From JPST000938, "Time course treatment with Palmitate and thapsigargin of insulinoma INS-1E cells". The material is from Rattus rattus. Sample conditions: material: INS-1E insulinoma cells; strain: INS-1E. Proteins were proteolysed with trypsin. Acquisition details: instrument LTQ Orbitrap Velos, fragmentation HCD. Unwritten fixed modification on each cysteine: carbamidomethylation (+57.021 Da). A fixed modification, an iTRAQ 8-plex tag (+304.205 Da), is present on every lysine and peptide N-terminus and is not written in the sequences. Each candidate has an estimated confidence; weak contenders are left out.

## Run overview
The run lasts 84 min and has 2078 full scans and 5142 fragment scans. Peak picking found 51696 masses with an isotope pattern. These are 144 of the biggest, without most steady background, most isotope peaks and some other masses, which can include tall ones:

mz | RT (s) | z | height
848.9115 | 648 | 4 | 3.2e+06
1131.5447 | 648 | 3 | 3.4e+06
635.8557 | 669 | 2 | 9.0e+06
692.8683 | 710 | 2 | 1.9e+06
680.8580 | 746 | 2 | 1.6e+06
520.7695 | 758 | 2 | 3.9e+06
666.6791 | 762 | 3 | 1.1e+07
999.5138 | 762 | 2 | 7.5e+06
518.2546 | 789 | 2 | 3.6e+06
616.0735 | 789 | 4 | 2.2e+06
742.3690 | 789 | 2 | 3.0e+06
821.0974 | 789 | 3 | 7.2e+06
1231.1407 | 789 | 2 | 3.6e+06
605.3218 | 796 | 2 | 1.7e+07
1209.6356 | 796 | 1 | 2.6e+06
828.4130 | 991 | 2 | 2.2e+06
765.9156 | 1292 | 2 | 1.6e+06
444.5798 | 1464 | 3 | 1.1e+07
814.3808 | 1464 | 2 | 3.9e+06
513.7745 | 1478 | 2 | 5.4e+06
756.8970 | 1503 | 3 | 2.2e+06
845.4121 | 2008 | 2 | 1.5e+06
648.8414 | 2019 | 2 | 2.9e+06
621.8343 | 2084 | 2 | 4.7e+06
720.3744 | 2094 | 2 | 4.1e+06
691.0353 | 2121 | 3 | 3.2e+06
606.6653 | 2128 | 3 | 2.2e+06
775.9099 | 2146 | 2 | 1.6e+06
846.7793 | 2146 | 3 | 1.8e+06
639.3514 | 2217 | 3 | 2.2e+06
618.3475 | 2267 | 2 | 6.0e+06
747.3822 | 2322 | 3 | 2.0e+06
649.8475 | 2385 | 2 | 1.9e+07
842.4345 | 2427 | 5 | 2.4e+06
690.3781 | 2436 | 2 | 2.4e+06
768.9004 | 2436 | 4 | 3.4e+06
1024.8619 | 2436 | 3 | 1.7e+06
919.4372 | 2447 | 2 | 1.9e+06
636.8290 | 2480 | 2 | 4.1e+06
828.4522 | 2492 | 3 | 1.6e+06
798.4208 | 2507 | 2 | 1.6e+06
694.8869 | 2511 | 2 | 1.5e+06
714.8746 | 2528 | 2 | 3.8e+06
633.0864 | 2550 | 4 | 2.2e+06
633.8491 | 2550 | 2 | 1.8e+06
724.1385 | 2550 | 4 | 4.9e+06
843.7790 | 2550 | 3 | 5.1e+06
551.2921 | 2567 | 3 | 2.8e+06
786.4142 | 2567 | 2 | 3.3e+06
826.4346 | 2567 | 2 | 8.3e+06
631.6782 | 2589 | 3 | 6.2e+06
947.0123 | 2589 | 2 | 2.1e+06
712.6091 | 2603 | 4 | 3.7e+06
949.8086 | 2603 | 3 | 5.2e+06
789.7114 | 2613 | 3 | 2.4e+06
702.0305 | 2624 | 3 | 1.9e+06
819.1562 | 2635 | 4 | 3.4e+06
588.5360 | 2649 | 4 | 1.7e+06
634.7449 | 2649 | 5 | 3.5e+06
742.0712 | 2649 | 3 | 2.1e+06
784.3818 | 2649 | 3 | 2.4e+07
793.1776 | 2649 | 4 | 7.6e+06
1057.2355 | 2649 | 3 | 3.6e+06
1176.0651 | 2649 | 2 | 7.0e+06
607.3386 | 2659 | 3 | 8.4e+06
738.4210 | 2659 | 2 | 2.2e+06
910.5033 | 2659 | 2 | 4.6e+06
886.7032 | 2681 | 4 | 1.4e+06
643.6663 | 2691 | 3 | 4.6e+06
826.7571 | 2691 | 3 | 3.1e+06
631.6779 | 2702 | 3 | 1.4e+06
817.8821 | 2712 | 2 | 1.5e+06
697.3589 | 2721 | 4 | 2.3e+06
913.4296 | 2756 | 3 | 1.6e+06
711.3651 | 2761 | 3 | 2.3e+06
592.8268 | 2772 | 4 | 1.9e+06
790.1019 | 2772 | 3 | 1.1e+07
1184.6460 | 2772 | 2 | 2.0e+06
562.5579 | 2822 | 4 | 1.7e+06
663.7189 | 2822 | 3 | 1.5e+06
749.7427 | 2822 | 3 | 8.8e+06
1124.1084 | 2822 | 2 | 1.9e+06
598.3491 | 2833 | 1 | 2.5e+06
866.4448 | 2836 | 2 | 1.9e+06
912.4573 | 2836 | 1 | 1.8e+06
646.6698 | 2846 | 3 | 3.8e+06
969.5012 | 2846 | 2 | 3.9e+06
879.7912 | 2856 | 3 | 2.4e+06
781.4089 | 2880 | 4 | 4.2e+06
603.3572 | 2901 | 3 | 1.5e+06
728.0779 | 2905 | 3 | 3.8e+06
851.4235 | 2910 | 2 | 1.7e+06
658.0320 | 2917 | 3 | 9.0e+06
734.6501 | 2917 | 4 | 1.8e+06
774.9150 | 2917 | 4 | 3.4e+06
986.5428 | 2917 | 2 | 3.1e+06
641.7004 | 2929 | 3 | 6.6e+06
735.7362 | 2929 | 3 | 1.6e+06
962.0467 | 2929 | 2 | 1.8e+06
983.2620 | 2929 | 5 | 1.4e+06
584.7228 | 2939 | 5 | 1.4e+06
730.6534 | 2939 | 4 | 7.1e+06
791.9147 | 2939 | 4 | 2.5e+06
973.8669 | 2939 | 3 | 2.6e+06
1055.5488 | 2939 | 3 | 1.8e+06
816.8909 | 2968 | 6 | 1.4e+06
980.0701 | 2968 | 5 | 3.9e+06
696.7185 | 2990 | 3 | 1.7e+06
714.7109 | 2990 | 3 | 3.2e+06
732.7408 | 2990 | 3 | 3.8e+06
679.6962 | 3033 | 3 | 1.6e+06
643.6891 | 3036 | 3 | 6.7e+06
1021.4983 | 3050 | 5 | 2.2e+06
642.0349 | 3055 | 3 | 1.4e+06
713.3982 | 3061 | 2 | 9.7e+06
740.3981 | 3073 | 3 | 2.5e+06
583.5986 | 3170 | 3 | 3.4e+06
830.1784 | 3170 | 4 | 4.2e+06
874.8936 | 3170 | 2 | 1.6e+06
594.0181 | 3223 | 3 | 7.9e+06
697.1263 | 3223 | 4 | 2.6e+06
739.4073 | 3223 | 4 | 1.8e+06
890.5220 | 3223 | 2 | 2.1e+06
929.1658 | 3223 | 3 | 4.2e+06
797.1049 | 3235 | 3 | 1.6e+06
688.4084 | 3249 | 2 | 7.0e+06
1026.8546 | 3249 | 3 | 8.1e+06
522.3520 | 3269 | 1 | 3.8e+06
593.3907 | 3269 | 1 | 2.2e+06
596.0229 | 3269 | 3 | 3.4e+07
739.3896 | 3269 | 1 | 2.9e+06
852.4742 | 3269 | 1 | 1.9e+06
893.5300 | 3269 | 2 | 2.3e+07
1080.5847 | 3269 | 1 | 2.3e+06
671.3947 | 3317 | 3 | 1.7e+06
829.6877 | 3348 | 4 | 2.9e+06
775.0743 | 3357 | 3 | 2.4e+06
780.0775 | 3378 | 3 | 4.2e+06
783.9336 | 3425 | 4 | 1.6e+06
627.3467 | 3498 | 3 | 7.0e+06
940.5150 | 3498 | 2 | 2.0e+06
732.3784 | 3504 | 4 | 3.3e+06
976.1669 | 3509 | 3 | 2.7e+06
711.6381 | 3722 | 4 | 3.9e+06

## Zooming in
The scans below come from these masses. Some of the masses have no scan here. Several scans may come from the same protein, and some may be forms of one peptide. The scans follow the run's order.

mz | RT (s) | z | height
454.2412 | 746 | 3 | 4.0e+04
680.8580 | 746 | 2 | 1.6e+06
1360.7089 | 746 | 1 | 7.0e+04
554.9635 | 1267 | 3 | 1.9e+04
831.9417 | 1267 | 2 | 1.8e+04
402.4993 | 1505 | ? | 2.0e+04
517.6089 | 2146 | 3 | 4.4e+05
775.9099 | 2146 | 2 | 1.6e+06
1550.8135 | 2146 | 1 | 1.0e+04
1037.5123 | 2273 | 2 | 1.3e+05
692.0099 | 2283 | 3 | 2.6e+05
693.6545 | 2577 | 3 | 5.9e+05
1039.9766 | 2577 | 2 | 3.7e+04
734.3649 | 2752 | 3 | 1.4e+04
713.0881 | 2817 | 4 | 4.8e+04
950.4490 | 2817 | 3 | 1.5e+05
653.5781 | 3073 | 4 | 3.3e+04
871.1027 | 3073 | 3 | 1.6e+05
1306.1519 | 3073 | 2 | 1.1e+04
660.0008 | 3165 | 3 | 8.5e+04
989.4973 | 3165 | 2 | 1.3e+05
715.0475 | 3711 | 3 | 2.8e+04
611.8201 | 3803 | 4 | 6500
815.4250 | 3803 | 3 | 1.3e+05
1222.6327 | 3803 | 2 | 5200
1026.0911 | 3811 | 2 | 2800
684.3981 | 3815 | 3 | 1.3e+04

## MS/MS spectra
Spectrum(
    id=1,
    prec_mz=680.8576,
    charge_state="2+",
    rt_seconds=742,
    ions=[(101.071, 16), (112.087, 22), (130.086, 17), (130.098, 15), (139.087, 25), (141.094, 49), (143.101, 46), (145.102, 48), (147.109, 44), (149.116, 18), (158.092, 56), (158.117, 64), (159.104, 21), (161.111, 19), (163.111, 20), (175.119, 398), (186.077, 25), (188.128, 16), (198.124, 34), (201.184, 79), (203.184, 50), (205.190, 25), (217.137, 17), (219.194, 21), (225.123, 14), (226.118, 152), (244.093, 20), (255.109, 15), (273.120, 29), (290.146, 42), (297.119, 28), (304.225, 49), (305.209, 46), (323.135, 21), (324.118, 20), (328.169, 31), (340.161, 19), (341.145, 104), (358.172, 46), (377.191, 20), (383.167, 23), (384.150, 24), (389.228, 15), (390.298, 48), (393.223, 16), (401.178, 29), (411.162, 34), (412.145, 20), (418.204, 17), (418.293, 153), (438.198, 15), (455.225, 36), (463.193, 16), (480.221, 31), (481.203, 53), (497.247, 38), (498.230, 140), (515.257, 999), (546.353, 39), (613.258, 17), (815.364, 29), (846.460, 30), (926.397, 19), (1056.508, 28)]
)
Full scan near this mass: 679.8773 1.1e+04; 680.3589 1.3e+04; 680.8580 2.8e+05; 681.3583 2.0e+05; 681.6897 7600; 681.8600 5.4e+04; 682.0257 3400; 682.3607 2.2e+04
Rank 1: IQGQDPQDR
ID confidence: 0.99
Alternative assignments: none
From: C-type mannose receptor 2 (Mrc2, Q4TU93, Rattus norvegicus)
Assigned peaks: Imm-Q 101.07; Imm-R-NH3 112.09; y1-NH3 158.09; y1 175.12; internal-PQ-CO 198.12; internal-PQ 226.12; internal-QD 244.09; y2-NH3 273.12; y2 290.15; cleaved tag 305.21; internal-QDP 341.15; a1 390.30; y3-NH3 401.18; y3 418.20; b1 418.29; y4-H2O 497.25; y4-NH3 498.23; y4 515.26; b2 546.35; y5-NH3 613.26; y7 815.36; b5 846.46; y8-NH3 926.40

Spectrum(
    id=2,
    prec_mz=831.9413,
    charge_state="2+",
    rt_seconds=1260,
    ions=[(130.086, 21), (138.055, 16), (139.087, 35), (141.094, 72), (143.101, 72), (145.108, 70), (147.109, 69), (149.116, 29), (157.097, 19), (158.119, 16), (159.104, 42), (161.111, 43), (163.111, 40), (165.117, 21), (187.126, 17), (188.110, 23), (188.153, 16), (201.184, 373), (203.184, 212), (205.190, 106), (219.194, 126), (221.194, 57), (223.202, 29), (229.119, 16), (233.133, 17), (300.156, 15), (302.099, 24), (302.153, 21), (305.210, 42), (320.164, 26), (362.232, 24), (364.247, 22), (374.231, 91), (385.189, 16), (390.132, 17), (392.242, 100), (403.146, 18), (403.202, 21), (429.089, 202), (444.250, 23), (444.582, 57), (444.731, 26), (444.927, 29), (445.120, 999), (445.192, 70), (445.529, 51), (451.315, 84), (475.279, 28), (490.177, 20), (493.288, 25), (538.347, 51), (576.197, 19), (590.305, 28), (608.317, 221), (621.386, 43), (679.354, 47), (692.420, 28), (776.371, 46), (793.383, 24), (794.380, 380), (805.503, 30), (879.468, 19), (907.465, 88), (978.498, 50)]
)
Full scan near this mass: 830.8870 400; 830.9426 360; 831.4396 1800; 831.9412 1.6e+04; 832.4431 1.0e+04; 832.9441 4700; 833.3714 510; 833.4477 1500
Rank 1: STDADLAM[Oxidation]SK
ID confidence: 0.99
Alternative assignments: none
From: Bridging integrator 3 (Bin3, Q68FW8, Rattus norvegicus)
Assigned peaks: internal-ADL 300.16; internal-DAD 302.10; cleaved tag 305.21; a1 364.25; b1 392.24; internal-TDAD 403.15; y1 451.32; b2-H2O 475.28; b2 493.29; y2 538.35; b3-H2O 590.31; b3 608.32; y3-CH4SO 621.39; b4 679.35; y4-CH4SO 692.42; b5-H2O 776.37; b5 794.38; y5-CH4SO 805.50; a6 879.47; b6 907.47; b7 978.50

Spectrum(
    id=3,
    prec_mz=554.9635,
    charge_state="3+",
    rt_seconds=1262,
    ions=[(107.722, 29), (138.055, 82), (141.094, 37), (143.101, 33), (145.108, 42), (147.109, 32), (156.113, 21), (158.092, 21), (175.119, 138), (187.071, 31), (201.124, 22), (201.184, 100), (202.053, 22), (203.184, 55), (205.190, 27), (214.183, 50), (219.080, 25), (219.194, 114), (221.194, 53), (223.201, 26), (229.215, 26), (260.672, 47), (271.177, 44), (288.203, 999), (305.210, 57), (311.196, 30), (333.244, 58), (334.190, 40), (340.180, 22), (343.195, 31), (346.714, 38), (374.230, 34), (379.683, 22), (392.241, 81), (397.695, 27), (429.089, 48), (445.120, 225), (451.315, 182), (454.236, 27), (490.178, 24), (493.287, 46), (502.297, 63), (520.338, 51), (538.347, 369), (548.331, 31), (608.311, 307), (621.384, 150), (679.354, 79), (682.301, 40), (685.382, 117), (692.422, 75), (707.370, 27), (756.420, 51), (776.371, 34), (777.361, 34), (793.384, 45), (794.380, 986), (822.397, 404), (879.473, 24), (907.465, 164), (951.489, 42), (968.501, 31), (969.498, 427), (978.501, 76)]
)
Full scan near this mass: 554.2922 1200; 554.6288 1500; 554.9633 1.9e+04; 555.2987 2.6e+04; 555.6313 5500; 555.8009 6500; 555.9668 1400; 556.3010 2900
The same neutral mass as scan 2, in a different charge state and at about the same time. The peaks in common include that scan's b2, b3, b4, b5, b6, b7, y1 and y2.
Rank 1: STDADLAM[Oxidation]SK
ID confidence: 0.99
Alternative assignments: none
From: Bridging integrator 3 (Bin3, Q68FW8, Rattus norvegicus)
Assigned peaks: y2-H2O²⁺ 260.67; cleaved tag 305.21; y3-CH4SO²⁺ 311.20; y3-H2O²⁺ 334.19; y3²⁺ 343.20; b1 392.24; y1 451.32; b2 493.29; y2-H2O 520.34; y2 538.35; b3 608.31; y3-CH4SO 621.38; b4 679.35; y3 685.38; y4-CH4SO 692.42; y4 756.42; b5-H2O 776.37; b5-H2O M+1 777.36; b5 794.38; a6 879.47; b6 907.47; b7 978.50

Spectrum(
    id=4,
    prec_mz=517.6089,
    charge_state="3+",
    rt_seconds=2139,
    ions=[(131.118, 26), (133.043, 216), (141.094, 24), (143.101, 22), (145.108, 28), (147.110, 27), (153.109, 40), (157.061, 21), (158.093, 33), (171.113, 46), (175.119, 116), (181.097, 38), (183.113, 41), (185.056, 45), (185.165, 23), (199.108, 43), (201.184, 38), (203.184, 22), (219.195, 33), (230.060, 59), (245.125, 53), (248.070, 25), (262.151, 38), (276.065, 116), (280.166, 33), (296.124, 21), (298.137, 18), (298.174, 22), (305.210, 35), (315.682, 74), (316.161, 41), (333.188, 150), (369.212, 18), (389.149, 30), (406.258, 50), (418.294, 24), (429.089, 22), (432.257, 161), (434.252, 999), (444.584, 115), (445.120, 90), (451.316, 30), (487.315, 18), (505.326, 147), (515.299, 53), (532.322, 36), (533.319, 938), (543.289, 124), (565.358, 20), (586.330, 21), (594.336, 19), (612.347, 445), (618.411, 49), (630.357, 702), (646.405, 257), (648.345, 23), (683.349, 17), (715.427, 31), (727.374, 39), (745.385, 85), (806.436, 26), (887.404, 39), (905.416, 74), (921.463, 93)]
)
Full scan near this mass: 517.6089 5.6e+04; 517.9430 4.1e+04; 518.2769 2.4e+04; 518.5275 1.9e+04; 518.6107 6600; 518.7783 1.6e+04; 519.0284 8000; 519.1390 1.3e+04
Rank 1: EVLCDPTVASR
ID confidence: 0.99
Alternative assignments: none
From: Protein pelota homolog (Pelo, Q5XIP1, Rattus norvegicus)
Assigned peaks: Imm-C(cam) 133.04; y1-NH3 158.09; internal-VA 171.11; y1 175.12; internal-PT-H2O 181.10; internal-PT 199.11; y2-NH3 245.13; internal-CD-CO 248.07; y2 262.15; internal-CD 276.07; internal-PTV-H2O 280.17; internal-PTV 298.17; cleaved tag 305.21; y6²⁺ 315.68; y3-NH3 316.16; y3 333.19; internal-PTVA 369.21; internal-LCD 389.15; a1 406.26; y4 432.26; b1 434.25; a2 505.33; b2 533.32; y6-H2O 612.35; a3 618.41; y6 630.36; b3 646.41; y7-H2O 727.37; y7 745.39; b4 806.44; y8-H2O 887.40; y8 905.42; b5 921.46

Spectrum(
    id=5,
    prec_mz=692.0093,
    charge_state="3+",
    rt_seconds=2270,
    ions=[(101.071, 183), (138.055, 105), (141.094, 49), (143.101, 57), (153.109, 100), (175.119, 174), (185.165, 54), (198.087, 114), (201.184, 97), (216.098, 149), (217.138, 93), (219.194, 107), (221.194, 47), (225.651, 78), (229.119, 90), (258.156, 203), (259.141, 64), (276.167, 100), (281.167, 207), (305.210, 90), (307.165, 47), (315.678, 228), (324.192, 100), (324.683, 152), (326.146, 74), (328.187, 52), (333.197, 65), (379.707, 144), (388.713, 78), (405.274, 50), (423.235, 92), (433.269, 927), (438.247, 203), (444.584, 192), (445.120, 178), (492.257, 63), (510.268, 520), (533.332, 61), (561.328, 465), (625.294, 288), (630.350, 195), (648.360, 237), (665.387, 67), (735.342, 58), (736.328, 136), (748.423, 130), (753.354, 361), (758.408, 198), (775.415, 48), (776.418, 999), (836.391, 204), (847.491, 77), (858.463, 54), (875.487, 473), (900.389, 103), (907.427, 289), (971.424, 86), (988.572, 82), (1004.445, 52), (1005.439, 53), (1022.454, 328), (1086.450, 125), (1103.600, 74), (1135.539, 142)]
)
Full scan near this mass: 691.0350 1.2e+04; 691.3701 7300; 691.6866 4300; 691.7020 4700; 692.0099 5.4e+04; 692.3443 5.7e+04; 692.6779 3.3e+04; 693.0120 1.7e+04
Rank 1: QQSQVLDAM[Oxidation]QDSFTR
ID confidence: 0.99
Alternative assignments: none
From: Clusterin (Clu, P05371, Rattus norvegicus)
Assigned peaks: Imm-Q 101.07; y1 175.12; internal-QS-H2O 198.09; internal-QS 216.10; internal-LD 229.12; y2-H2O 258.16; y2-NH3 259.14; y2 276.17; cleaved tag 305.21; internal-VLD 328.19; a1 405.27; y3 423.24; b1 433.27; y4-H2O 492.26; y4 510.27; a2 533.33; b2 561.33; y5 625.29; b3-H2O 630.35; b3 648.36; y6-H2O 735.34; y6-NH3 736.33; a4 748.42; y6 753.35; b4-H2O 758.41; b4 776.42; y7-CH4SO 836.39; a5 847.49; b5-NH3 858.46; b5 875.49; y7 900.39; y8-CH4SO 907.43; y8 971.42; b6 988.57; y9-CH4SO 1022.45; y9 1086.45; b7 1103.60; y10-CH4SO 1135.54

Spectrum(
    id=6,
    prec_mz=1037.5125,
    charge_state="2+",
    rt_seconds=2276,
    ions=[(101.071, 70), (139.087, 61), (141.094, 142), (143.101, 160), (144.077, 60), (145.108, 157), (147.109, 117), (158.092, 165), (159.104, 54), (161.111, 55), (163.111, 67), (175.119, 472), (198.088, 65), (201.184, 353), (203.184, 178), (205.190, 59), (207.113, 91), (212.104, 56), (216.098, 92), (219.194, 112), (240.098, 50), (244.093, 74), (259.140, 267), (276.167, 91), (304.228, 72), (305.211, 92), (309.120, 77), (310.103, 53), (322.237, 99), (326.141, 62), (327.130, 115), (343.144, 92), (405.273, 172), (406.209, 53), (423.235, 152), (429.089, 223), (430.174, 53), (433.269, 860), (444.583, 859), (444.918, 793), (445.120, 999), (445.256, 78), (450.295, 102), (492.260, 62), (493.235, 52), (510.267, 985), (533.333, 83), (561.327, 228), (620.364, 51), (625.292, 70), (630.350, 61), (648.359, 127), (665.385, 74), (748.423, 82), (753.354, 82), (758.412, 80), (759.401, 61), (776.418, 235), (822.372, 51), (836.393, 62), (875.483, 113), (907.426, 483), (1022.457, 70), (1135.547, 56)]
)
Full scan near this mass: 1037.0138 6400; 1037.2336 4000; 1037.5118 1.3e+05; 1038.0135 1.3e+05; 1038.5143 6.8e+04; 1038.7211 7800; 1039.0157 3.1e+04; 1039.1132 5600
Same neutral mass as scan 5, in a different charge state and at about the same time. The peaks in common include scan 5's b4, b5, y1, y2, y3, y4, y5 and y6.
Rank 1: QQSQVLDAM[Oxidation]QDSFTR
ID confidence: 0.99
Alternative assignments: none
From: Clusterin (Clu, P05371, Rattus norvegicus)
Assigned peaks: Imm-Q 101.07; y1-NH3 158.09; y1 175.12; internal-QS-H2O 198.09; internal-QS 216.10; internal-QD 244.09; y2-NH3 259.14; y2 276.17; cleaved tag 305.21; a1 405.27; y3-NH3 406.21; y3 423.24; b1 433.27; y4-H2O 492.26; y4-NH3 493.24; y4 510.27; a2 533.33; b2 561.33; a3 620.36; y5 625.29; b3-H2O 630.35; b3 648.36; a4 748.42; y6 753.35; b4-H2O 758.41; b4-NH3 759.40; b4 776.42; y7-CH4SO 836.39; b5 875.48; y8-CH4SO 907.43; y9-CH4SO 1022.46; y10-CH4SO 1135.55

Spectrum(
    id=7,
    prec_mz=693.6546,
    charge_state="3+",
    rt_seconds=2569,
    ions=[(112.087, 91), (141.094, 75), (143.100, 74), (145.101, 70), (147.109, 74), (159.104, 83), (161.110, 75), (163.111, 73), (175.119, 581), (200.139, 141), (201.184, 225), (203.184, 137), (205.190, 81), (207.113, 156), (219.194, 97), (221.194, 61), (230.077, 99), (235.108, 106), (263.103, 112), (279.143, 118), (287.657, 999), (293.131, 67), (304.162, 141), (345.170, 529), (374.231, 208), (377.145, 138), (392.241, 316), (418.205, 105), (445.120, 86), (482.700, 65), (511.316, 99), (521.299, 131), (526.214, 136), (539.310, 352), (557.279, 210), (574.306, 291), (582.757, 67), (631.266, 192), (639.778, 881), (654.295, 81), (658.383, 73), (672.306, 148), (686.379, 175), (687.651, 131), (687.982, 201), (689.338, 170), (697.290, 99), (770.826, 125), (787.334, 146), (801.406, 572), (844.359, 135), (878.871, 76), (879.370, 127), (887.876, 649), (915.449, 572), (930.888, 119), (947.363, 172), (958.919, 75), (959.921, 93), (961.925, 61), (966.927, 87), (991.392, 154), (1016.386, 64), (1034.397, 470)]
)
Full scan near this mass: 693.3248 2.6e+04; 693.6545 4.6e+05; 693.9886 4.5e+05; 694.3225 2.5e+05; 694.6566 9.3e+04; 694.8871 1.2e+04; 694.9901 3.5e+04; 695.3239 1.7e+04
Rank 1: SFFDNISCDDNRER
ID confidence: 0.99
Alternative assignments: none
From: LSM14A mRNA processing body assembly factor (Lsm14a, A0A0G2JUK2, Rattus norvegicus)
Assigned peaks: Imm-R-NH3 112.09; y1 175.12; internal-DN 230.08; internal-FD-CO 235.11; internal-FD 263.10; y4-NH3²⁺ 279.14; y4²⁺ 287.66; y2 304.16; y5²⁺ 345.17; internal-FDN 377.15; b1 392.24; y7²⁺ 482.70; a2 511.32; b2-H2O 521.30; y8²⁺ 526.21; b2 539.31; y4-NH3 557.28; y4 574.31; y9²⁺ 582.76; y10-NH3²⁺ 631.27; y10²⁺ 639.78; a3 658.38; y5-NH3 672.31; b3 686.38; p-H2O³⁺ 687.65; p-NH3³⁺ 687.98; y5 689.34; y11²⁺ 697.29; y12²⁺ 770.83; y6-NH3 787.33; b4 801.41; y13²⁺ 844.36; b5 915.45; y7-NH3 947.36; y8-NH3 1034.40

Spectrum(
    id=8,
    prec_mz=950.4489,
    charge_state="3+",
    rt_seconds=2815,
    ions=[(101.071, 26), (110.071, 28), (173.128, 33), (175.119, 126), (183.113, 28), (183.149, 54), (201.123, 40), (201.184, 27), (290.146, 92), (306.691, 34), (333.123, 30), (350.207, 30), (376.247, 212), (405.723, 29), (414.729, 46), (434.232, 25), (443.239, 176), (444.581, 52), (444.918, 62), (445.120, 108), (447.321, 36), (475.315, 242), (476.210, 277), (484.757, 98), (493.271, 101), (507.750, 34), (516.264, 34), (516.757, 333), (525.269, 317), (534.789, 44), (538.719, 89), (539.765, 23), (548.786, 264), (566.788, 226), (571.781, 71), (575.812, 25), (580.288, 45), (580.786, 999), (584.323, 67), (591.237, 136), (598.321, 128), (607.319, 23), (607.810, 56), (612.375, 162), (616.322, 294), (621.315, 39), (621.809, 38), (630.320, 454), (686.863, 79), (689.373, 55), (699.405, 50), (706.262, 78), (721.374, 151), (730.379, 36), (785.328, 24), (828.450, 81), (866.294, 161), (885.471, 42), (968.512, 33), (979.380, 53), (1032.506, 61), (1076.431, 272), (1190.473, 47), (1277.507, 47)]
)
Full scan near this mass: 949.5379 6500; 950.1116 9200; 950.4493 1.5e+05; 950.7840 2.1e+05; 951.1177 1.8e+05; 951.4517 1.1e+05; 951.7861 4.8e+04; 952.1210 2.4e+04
Rank 1: AVHSEGM[Oxidation]QVLSLSNPLCDDGEDR
ID confidence: 0.99
Alternative assignments: none
From: A-kinase anchoring protein 9 (Akap9, A0A0G2K548, Rattus norvegicus)
Assigned peaks: Imm-Q 101.07; Imm-H 110.07; internal-LS-CO 173.13; y1 175.12; internal-LS-H2O 183.11; internal-LS 201.12; y2 290.15; b3²⁺ 306.69; internal-GM[Oxidation]Q 333.12; b4²⁺ 350.21; b1 376.25; b5-H2O²⁺ 405.72; b5²⁺ 414.73; b6-H2O²⁺ 434.23; b6²⁺ 443.24; a2 447.32; b2 475.32; y4 476.21; b7-H2O²⁺ 507.75; b7²⁺ 516.76; y9²⁺ 538.72; b8-H2O²⁺ 571.78; b8²⁺ 580.79; y5 591.24; b3 612.38; b9-H2O²⁺ 621.32; b9-NH3²⁺ 621.81; b9²⁺ 630.32; b10²⁺ 686.86; b4 699.41; y6 706.26; b11-H2O²⁺ 721.37; b11²⁺ 730.38; b5 828.45; y7 866.29; b6 885.47; b7-CH4SO 968.51; y8 979.38; b7 1032.51; y9 1076.43; y10 1190.47; y11 1277.51

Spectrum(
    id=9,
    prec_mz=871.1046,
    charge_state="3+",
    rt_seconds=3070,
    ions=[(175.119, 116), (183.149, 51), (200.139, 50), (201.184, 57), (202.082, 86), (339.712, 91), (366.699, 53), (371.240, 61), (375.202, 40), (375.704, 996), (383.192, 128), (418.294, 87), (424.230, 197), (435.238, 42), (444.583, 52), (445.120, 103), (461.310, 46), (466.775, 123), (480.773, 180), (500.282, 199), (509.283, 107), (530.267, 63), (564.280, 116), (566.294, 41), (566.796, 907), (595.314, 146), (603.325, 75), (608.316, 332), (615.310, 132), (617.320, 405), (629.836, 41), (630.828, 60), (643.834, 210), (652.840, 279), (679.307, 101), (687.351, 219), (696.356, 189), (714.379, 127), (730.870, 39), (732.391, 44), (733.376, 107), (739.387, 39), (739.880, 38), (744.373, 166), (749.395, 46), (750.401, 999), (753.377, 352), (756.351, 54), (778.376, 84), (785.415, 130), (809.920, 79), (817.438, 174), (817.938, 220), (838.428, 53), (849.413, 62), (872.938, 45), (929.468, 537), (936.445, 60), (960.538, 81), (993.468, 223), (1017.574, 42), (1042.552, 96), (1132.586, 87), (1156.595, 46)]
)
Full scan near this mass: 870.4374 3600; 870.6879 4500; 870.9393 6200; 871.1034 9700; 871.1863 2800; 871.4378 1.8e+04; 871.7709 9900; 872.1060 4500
Rank 1: RSSDPLGDTASNLGSAVDELM[Oxidation]R
ID confidence: 0.99
Alternative assignments: none
From: E3 ubiquitin-protein ligase HUWE1 (Huwe1, P51593, Rattus norvegicus)
Assigned peaks: y1 175.12; internal-SN 202.08; b4-H2O²⁺ 366.70; y3-CH4SO 371.24; b4²⁺ 375.70; internal-DPLG 383.19; b5²⁺ 424.23; y3 435.24; b1 461.31; b6²⁺ 480.77; b7-H2O²⁺ 500.28; b7²⁺ 509.28; y4 564.28; b8²⁺ 566.80; b9-H2O²⁺ 608.32; y5-CH4SO 615.31; b9²⁺ 617.32; b10-H2O²⁺ 643.83; b10²⁺ 652.84; y5 679.31; b11-H2O²⁺ 687.35; b11²⁺ 696.36; y6-CH4SO 714.38; b4-H2O 732.39; b4-NH3 733.38; b12-H2O²⁺ 744.37; b4 750.40; b12²⁺ 753.38; y6 778.38; y7-CH4SO 785.42; b13²⁺ 809.92; b14²⁺ 838.43; y7 849.41; b15-H2O²⁺ 872.94; y9-CH4SO 929.47; y8 936.45; b6 960.54; y9 993.47; y10-CH4SO 1042.55; b8 1132.59; y11-CH4SO 1156.60

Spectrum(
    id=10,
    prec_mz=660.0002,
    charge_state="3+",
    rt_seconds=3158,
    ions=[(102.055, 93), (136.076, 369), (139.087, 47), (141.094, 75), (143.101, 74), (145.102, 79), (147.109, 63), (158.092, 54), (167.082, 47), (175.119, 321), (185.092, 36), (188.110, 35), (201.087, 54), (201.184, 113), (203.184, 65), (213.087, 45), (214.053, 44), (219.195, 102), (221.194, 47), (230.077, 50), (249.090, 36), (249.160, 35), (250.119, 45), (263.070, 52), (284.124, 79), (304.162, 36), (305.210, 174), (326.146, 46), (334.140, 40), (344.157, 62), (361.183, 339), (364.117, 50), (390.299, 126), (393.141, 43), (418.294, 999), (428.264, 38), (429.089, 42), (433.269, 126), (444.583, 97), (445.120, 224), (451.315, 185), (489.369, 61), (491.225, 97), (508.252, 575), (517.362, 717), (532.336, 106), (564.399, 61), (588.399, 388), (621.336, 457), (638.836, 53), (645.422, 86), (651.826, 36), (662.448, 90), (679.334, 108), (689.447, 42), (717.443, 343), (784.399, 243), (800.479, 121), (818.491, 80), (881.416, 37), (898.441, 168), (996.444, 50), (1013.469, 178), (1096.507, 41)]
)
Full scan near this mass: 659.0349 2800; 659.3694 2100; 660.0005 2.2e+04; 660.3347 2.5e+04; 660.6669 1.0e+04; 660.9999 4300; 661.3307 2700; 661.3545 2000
Rank 1: IVAETM[Oxidation]DNYLFGER
ID confidence: 0.99
Alternative assignments: none
From: MKI67 FHA domain-interacting nucleolar phosphoprotein (Nifk, Q5RJM0, Rattus norvegicus)
Assigned peaks: Imm-E 102.06; Imm-Y 136.08; y1-NH3 158.09; y1 175.12; internal-AE 201.09; internal-DN 230.08; internal-TM[Oxidation] 249.09; internal-M[Oxidation]D 263.07; y2 304.16; cleaved tag 305.21; internal-FGE 334.14; y3-NH3 344.16; y3 361.18; internal-TM[Oxidation]D 364.12; a1 390.30; internal-DNY 393.14; b1 418.29; a2 489.37; y4-NH3 491.23; y4 508.25; b2 517.36; b3 588.40; y5 621.34; a4 689.45; b4 717.44; y6 784.40; b5-H2O 800.48; b5 818.49; y7-NH3 881.42; y7 898.44; y8-NH3 996.44; y8 1013.47; y9-CH4SO 1096.51

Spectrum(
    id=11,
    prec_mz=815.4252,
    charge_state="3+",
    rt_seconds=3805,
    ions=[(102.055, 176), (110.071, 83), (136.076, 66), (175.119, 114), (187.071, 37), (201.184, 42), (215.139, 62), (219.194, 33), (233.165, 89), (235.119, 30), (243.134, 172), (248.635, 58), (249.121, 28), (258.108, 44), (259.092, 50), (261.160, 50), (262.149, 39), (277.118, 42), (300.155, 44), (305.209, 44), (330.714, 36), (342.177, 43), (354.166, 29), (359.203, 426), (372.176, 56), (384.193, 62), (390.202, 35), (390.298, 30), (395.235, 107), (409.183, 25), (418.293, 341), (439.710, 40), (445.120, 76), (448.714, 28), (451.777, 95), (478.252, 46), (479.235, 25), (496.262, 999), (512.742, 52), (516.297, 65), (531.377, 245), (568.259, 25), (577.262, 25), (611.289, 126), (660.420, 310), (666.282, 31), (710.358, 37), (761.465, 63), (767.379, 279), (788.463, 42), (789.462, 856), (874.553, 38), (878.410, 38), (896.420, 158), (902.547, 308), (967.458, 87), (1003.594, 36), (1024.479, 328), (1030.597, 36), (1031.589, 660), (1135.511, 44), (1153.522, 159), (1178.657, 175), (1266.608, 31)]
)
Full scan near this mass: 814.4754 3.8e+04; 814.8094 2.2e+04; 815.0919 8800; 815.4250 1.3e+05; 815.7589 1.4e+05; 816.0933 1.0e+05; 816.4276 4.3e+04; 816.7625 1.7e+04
Rank 1: LLEEIEFLEGAEGVDHPSR
ID confidence: 0.99
Alternative assignments: none
From: Serine/threonine-protein kinase SMG1 (Smg1, A0A8I6GK52, Rattus norvegicus)
Assigned peaks: Imm-E 102.06; Imm-H 110.07; y1 175.12; internal-EG 187.07; internal-LE-CO 215.14; internal-FL-CO 233.17; internal-HP 235.12; internal-LE 243.13; y4²⁺ 248.64; internal-EF-CO 249.12; internal-EGA 258.11; internal-EE 259.09; internal-FL 261.16; y2 262.15; internal-EF 277.12; internal-LEG 300.16; cleaved tag 305.21; y3-NH3 342.18; internal-LEE-H2O 354.17; y3 359.20; internal-LEE 372.18; y7²⁺ 384.19; internal-IEF 390.20; a1 390.30; internal-GVDH 409.18; b1 418.29; y8-H2O²⁺ 439.71; y8²⁺ 448.71; y4-H2O 478.25; y4-NH3 479.24; y4 496.26; y10²⁺ 512.74; b2 531.38; y11-H2O²⁺ 568.26; y11²⁺ 577.26; y5 611.29; b3 660.42; y6 710.36; a4 761.47; y7 767.38; b4 789.46; a5 874.55; y8-H2O 878.41; y8 896.42; b5 902.55; y9 967.46; a6 1003.59; y10 1024.48; b6 1031.59; y11-H2O 1135.51; y11 1153.52; b7 1178.66; y12 1266.61

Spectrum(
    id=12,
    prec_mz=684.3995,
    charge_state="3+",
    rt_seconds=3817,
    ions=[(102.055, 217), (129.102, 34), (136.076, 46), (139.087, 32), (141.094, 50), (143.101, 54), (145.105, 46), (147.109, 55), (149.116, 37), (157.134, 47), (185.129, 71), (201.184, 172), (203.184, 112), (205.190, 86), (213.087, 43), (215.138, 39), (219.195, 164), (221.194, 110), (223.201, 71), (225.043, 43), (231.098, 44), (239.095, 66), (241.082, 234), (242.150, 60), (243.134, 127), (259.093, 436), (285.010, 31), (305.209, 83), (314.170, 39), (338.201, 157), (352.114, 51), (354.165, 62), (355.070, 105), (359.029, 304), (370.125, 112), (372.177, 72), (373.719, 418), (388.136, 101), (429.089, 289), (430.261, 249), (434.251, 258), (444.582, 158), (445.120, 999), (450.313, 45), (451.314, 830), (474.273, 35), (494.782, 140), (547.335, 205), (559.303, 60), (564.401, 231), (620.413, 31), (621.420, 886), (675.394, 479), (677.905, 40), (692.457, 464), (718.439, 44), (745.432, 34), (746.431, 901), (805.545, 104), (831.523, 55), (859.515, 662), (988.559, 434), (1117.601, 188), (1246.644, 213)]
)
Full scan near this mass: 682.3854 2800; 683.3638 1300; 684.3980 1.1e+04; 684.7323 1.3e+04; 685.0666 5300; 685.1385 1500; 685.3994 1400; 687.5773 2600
Rank 1: ELQALEEELAGLK
ID confidence: 0.99
Alternative assignments: none
From: Structural maintenance of chromosomes protein (Smc2, D4A5Q2, Rattus norvegicus)
Assigned peaks: Imm-E 102.06; internal-AL-CO 157.13; internal-AL 185.13; internal-LE-CO 215.14; internal-EE-CO 231.10; internal-EE-H2O 241.08; internal-LQ 242.15; internal-LE 243.13; internal-EE 259.09; cleaved tag 305.21; internal-ALE 314.17; internal-LEE-H2O 354.17; internal-EEE-H2O 370.13; internal-LEE 372.18; internal-EEE 388.14; b1 434.25; y1 451.31; b2 547.34; y2 564.40; y3 621.42; b3 675.39; y4 692.46; a4 718.44; b4 746.43; y5 805.55; a5 831.52; b5 859.52; b6 988.56; b7 1117.60; b8 1246.64

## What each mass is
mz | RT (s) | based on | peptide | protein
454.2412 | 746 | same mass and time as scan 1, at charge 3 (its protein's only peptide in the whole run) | IQGQDPQDR | Mrc2 (rests on one peptide)
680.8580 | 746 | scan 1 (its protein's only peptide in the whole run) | IQGQDPQDR | Mrc2 (rests on one peptide)
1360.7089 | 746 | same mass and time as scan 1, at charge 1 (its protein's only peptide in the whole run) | IQGQDPQDR | Mrc2 (rests on one peptide)
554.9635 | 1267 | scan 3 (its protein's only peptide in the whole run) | STDADLAM[Oxidation]SK | Bin3 (rests on one peptide)
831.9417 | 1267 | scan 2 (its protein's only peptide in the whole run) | STDADLAM[Oxidation]SK | Bin3 (rests on one peptide)
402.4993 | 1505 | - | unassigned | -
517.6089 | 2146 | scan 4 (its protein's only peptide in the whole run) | EVLCDPTVASR | Pelo (rests on one peptide)
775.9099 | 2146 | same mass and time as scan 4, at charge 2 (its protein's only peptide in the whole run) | EVLCDPTVASR | Pelo (rests on one peptide)
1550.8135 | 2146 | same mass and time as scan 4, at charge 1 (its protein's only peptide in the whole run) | EVLCDPTVASR | Pelo (rests on one peptide)
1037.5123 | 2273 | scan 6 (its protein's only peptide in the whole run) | QQSQVLDAM[Oxidation]QDSFTR | Clu (rests on one peptide)
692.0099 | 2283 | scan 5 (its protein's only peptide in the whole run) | QQSQVLDAM[Oxidation]QDSFTR | Clu (rests on one peptide)
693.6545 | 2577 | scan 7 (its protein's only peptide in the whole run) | SFFDNISCDDNRER | Lsm14a (rests on one peptide)
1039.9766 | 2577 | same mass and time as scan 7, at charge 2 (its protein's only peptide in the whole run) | SFFDNISCDDNRER | Lsm14a (rests on one peptide)
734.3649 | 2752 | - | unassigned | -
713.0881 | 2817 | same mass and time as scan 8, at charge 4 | AVHSEGM[Oxidation]QVLSLSNPLCDDGEDR | Akap9
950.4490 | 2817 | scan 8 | AVHSEGM[Oxidation]QVLSLSNPLCDDGEDR | Akap9
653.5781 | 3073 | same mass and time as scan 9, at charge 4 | RSSDPLGDTASNLGSAVDELM[Oxidation]R | Huwe1
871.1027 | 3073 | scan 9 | RSSDPLGDTASNLGSAVDELM[Oxidation]R | Huwe1
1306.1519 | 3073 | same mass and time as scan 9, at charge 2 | RSSDPLGDTASNLGSAVDELM[Oxidation]R | Huwe1
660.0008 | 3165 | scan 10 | IVAETM[Oxidation]DNYLFGER | Nifk
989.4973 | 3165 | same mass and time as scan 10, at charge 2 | IVAETM[Oxidation]DNYLFGER | Nifk
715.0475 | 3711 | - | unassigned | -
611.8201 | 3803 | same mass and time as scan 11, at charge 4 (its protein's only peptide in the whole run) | LLEEIEFLEGAEGVDHPSR | Smg1 (rests on one peptide)
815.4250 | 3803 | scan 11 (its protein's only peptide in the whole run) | LLEEIEFLEGAEGVDHPSR | Smg1 (rests on one peptide)
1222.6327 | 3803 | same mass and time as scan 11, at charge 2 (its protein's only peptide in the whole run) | LLEEIEFLEGAEGVDHPSR | Smg1 (rests on one peptide)
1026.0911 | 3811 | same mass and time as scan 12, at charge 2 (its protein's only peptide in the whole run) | ELQALEEELAGLK | Smc2 (rests on one peptide)
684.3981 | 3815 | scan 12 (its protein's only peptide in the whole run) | ELQALEEELAGLK | Smc2 (rests on one peptide)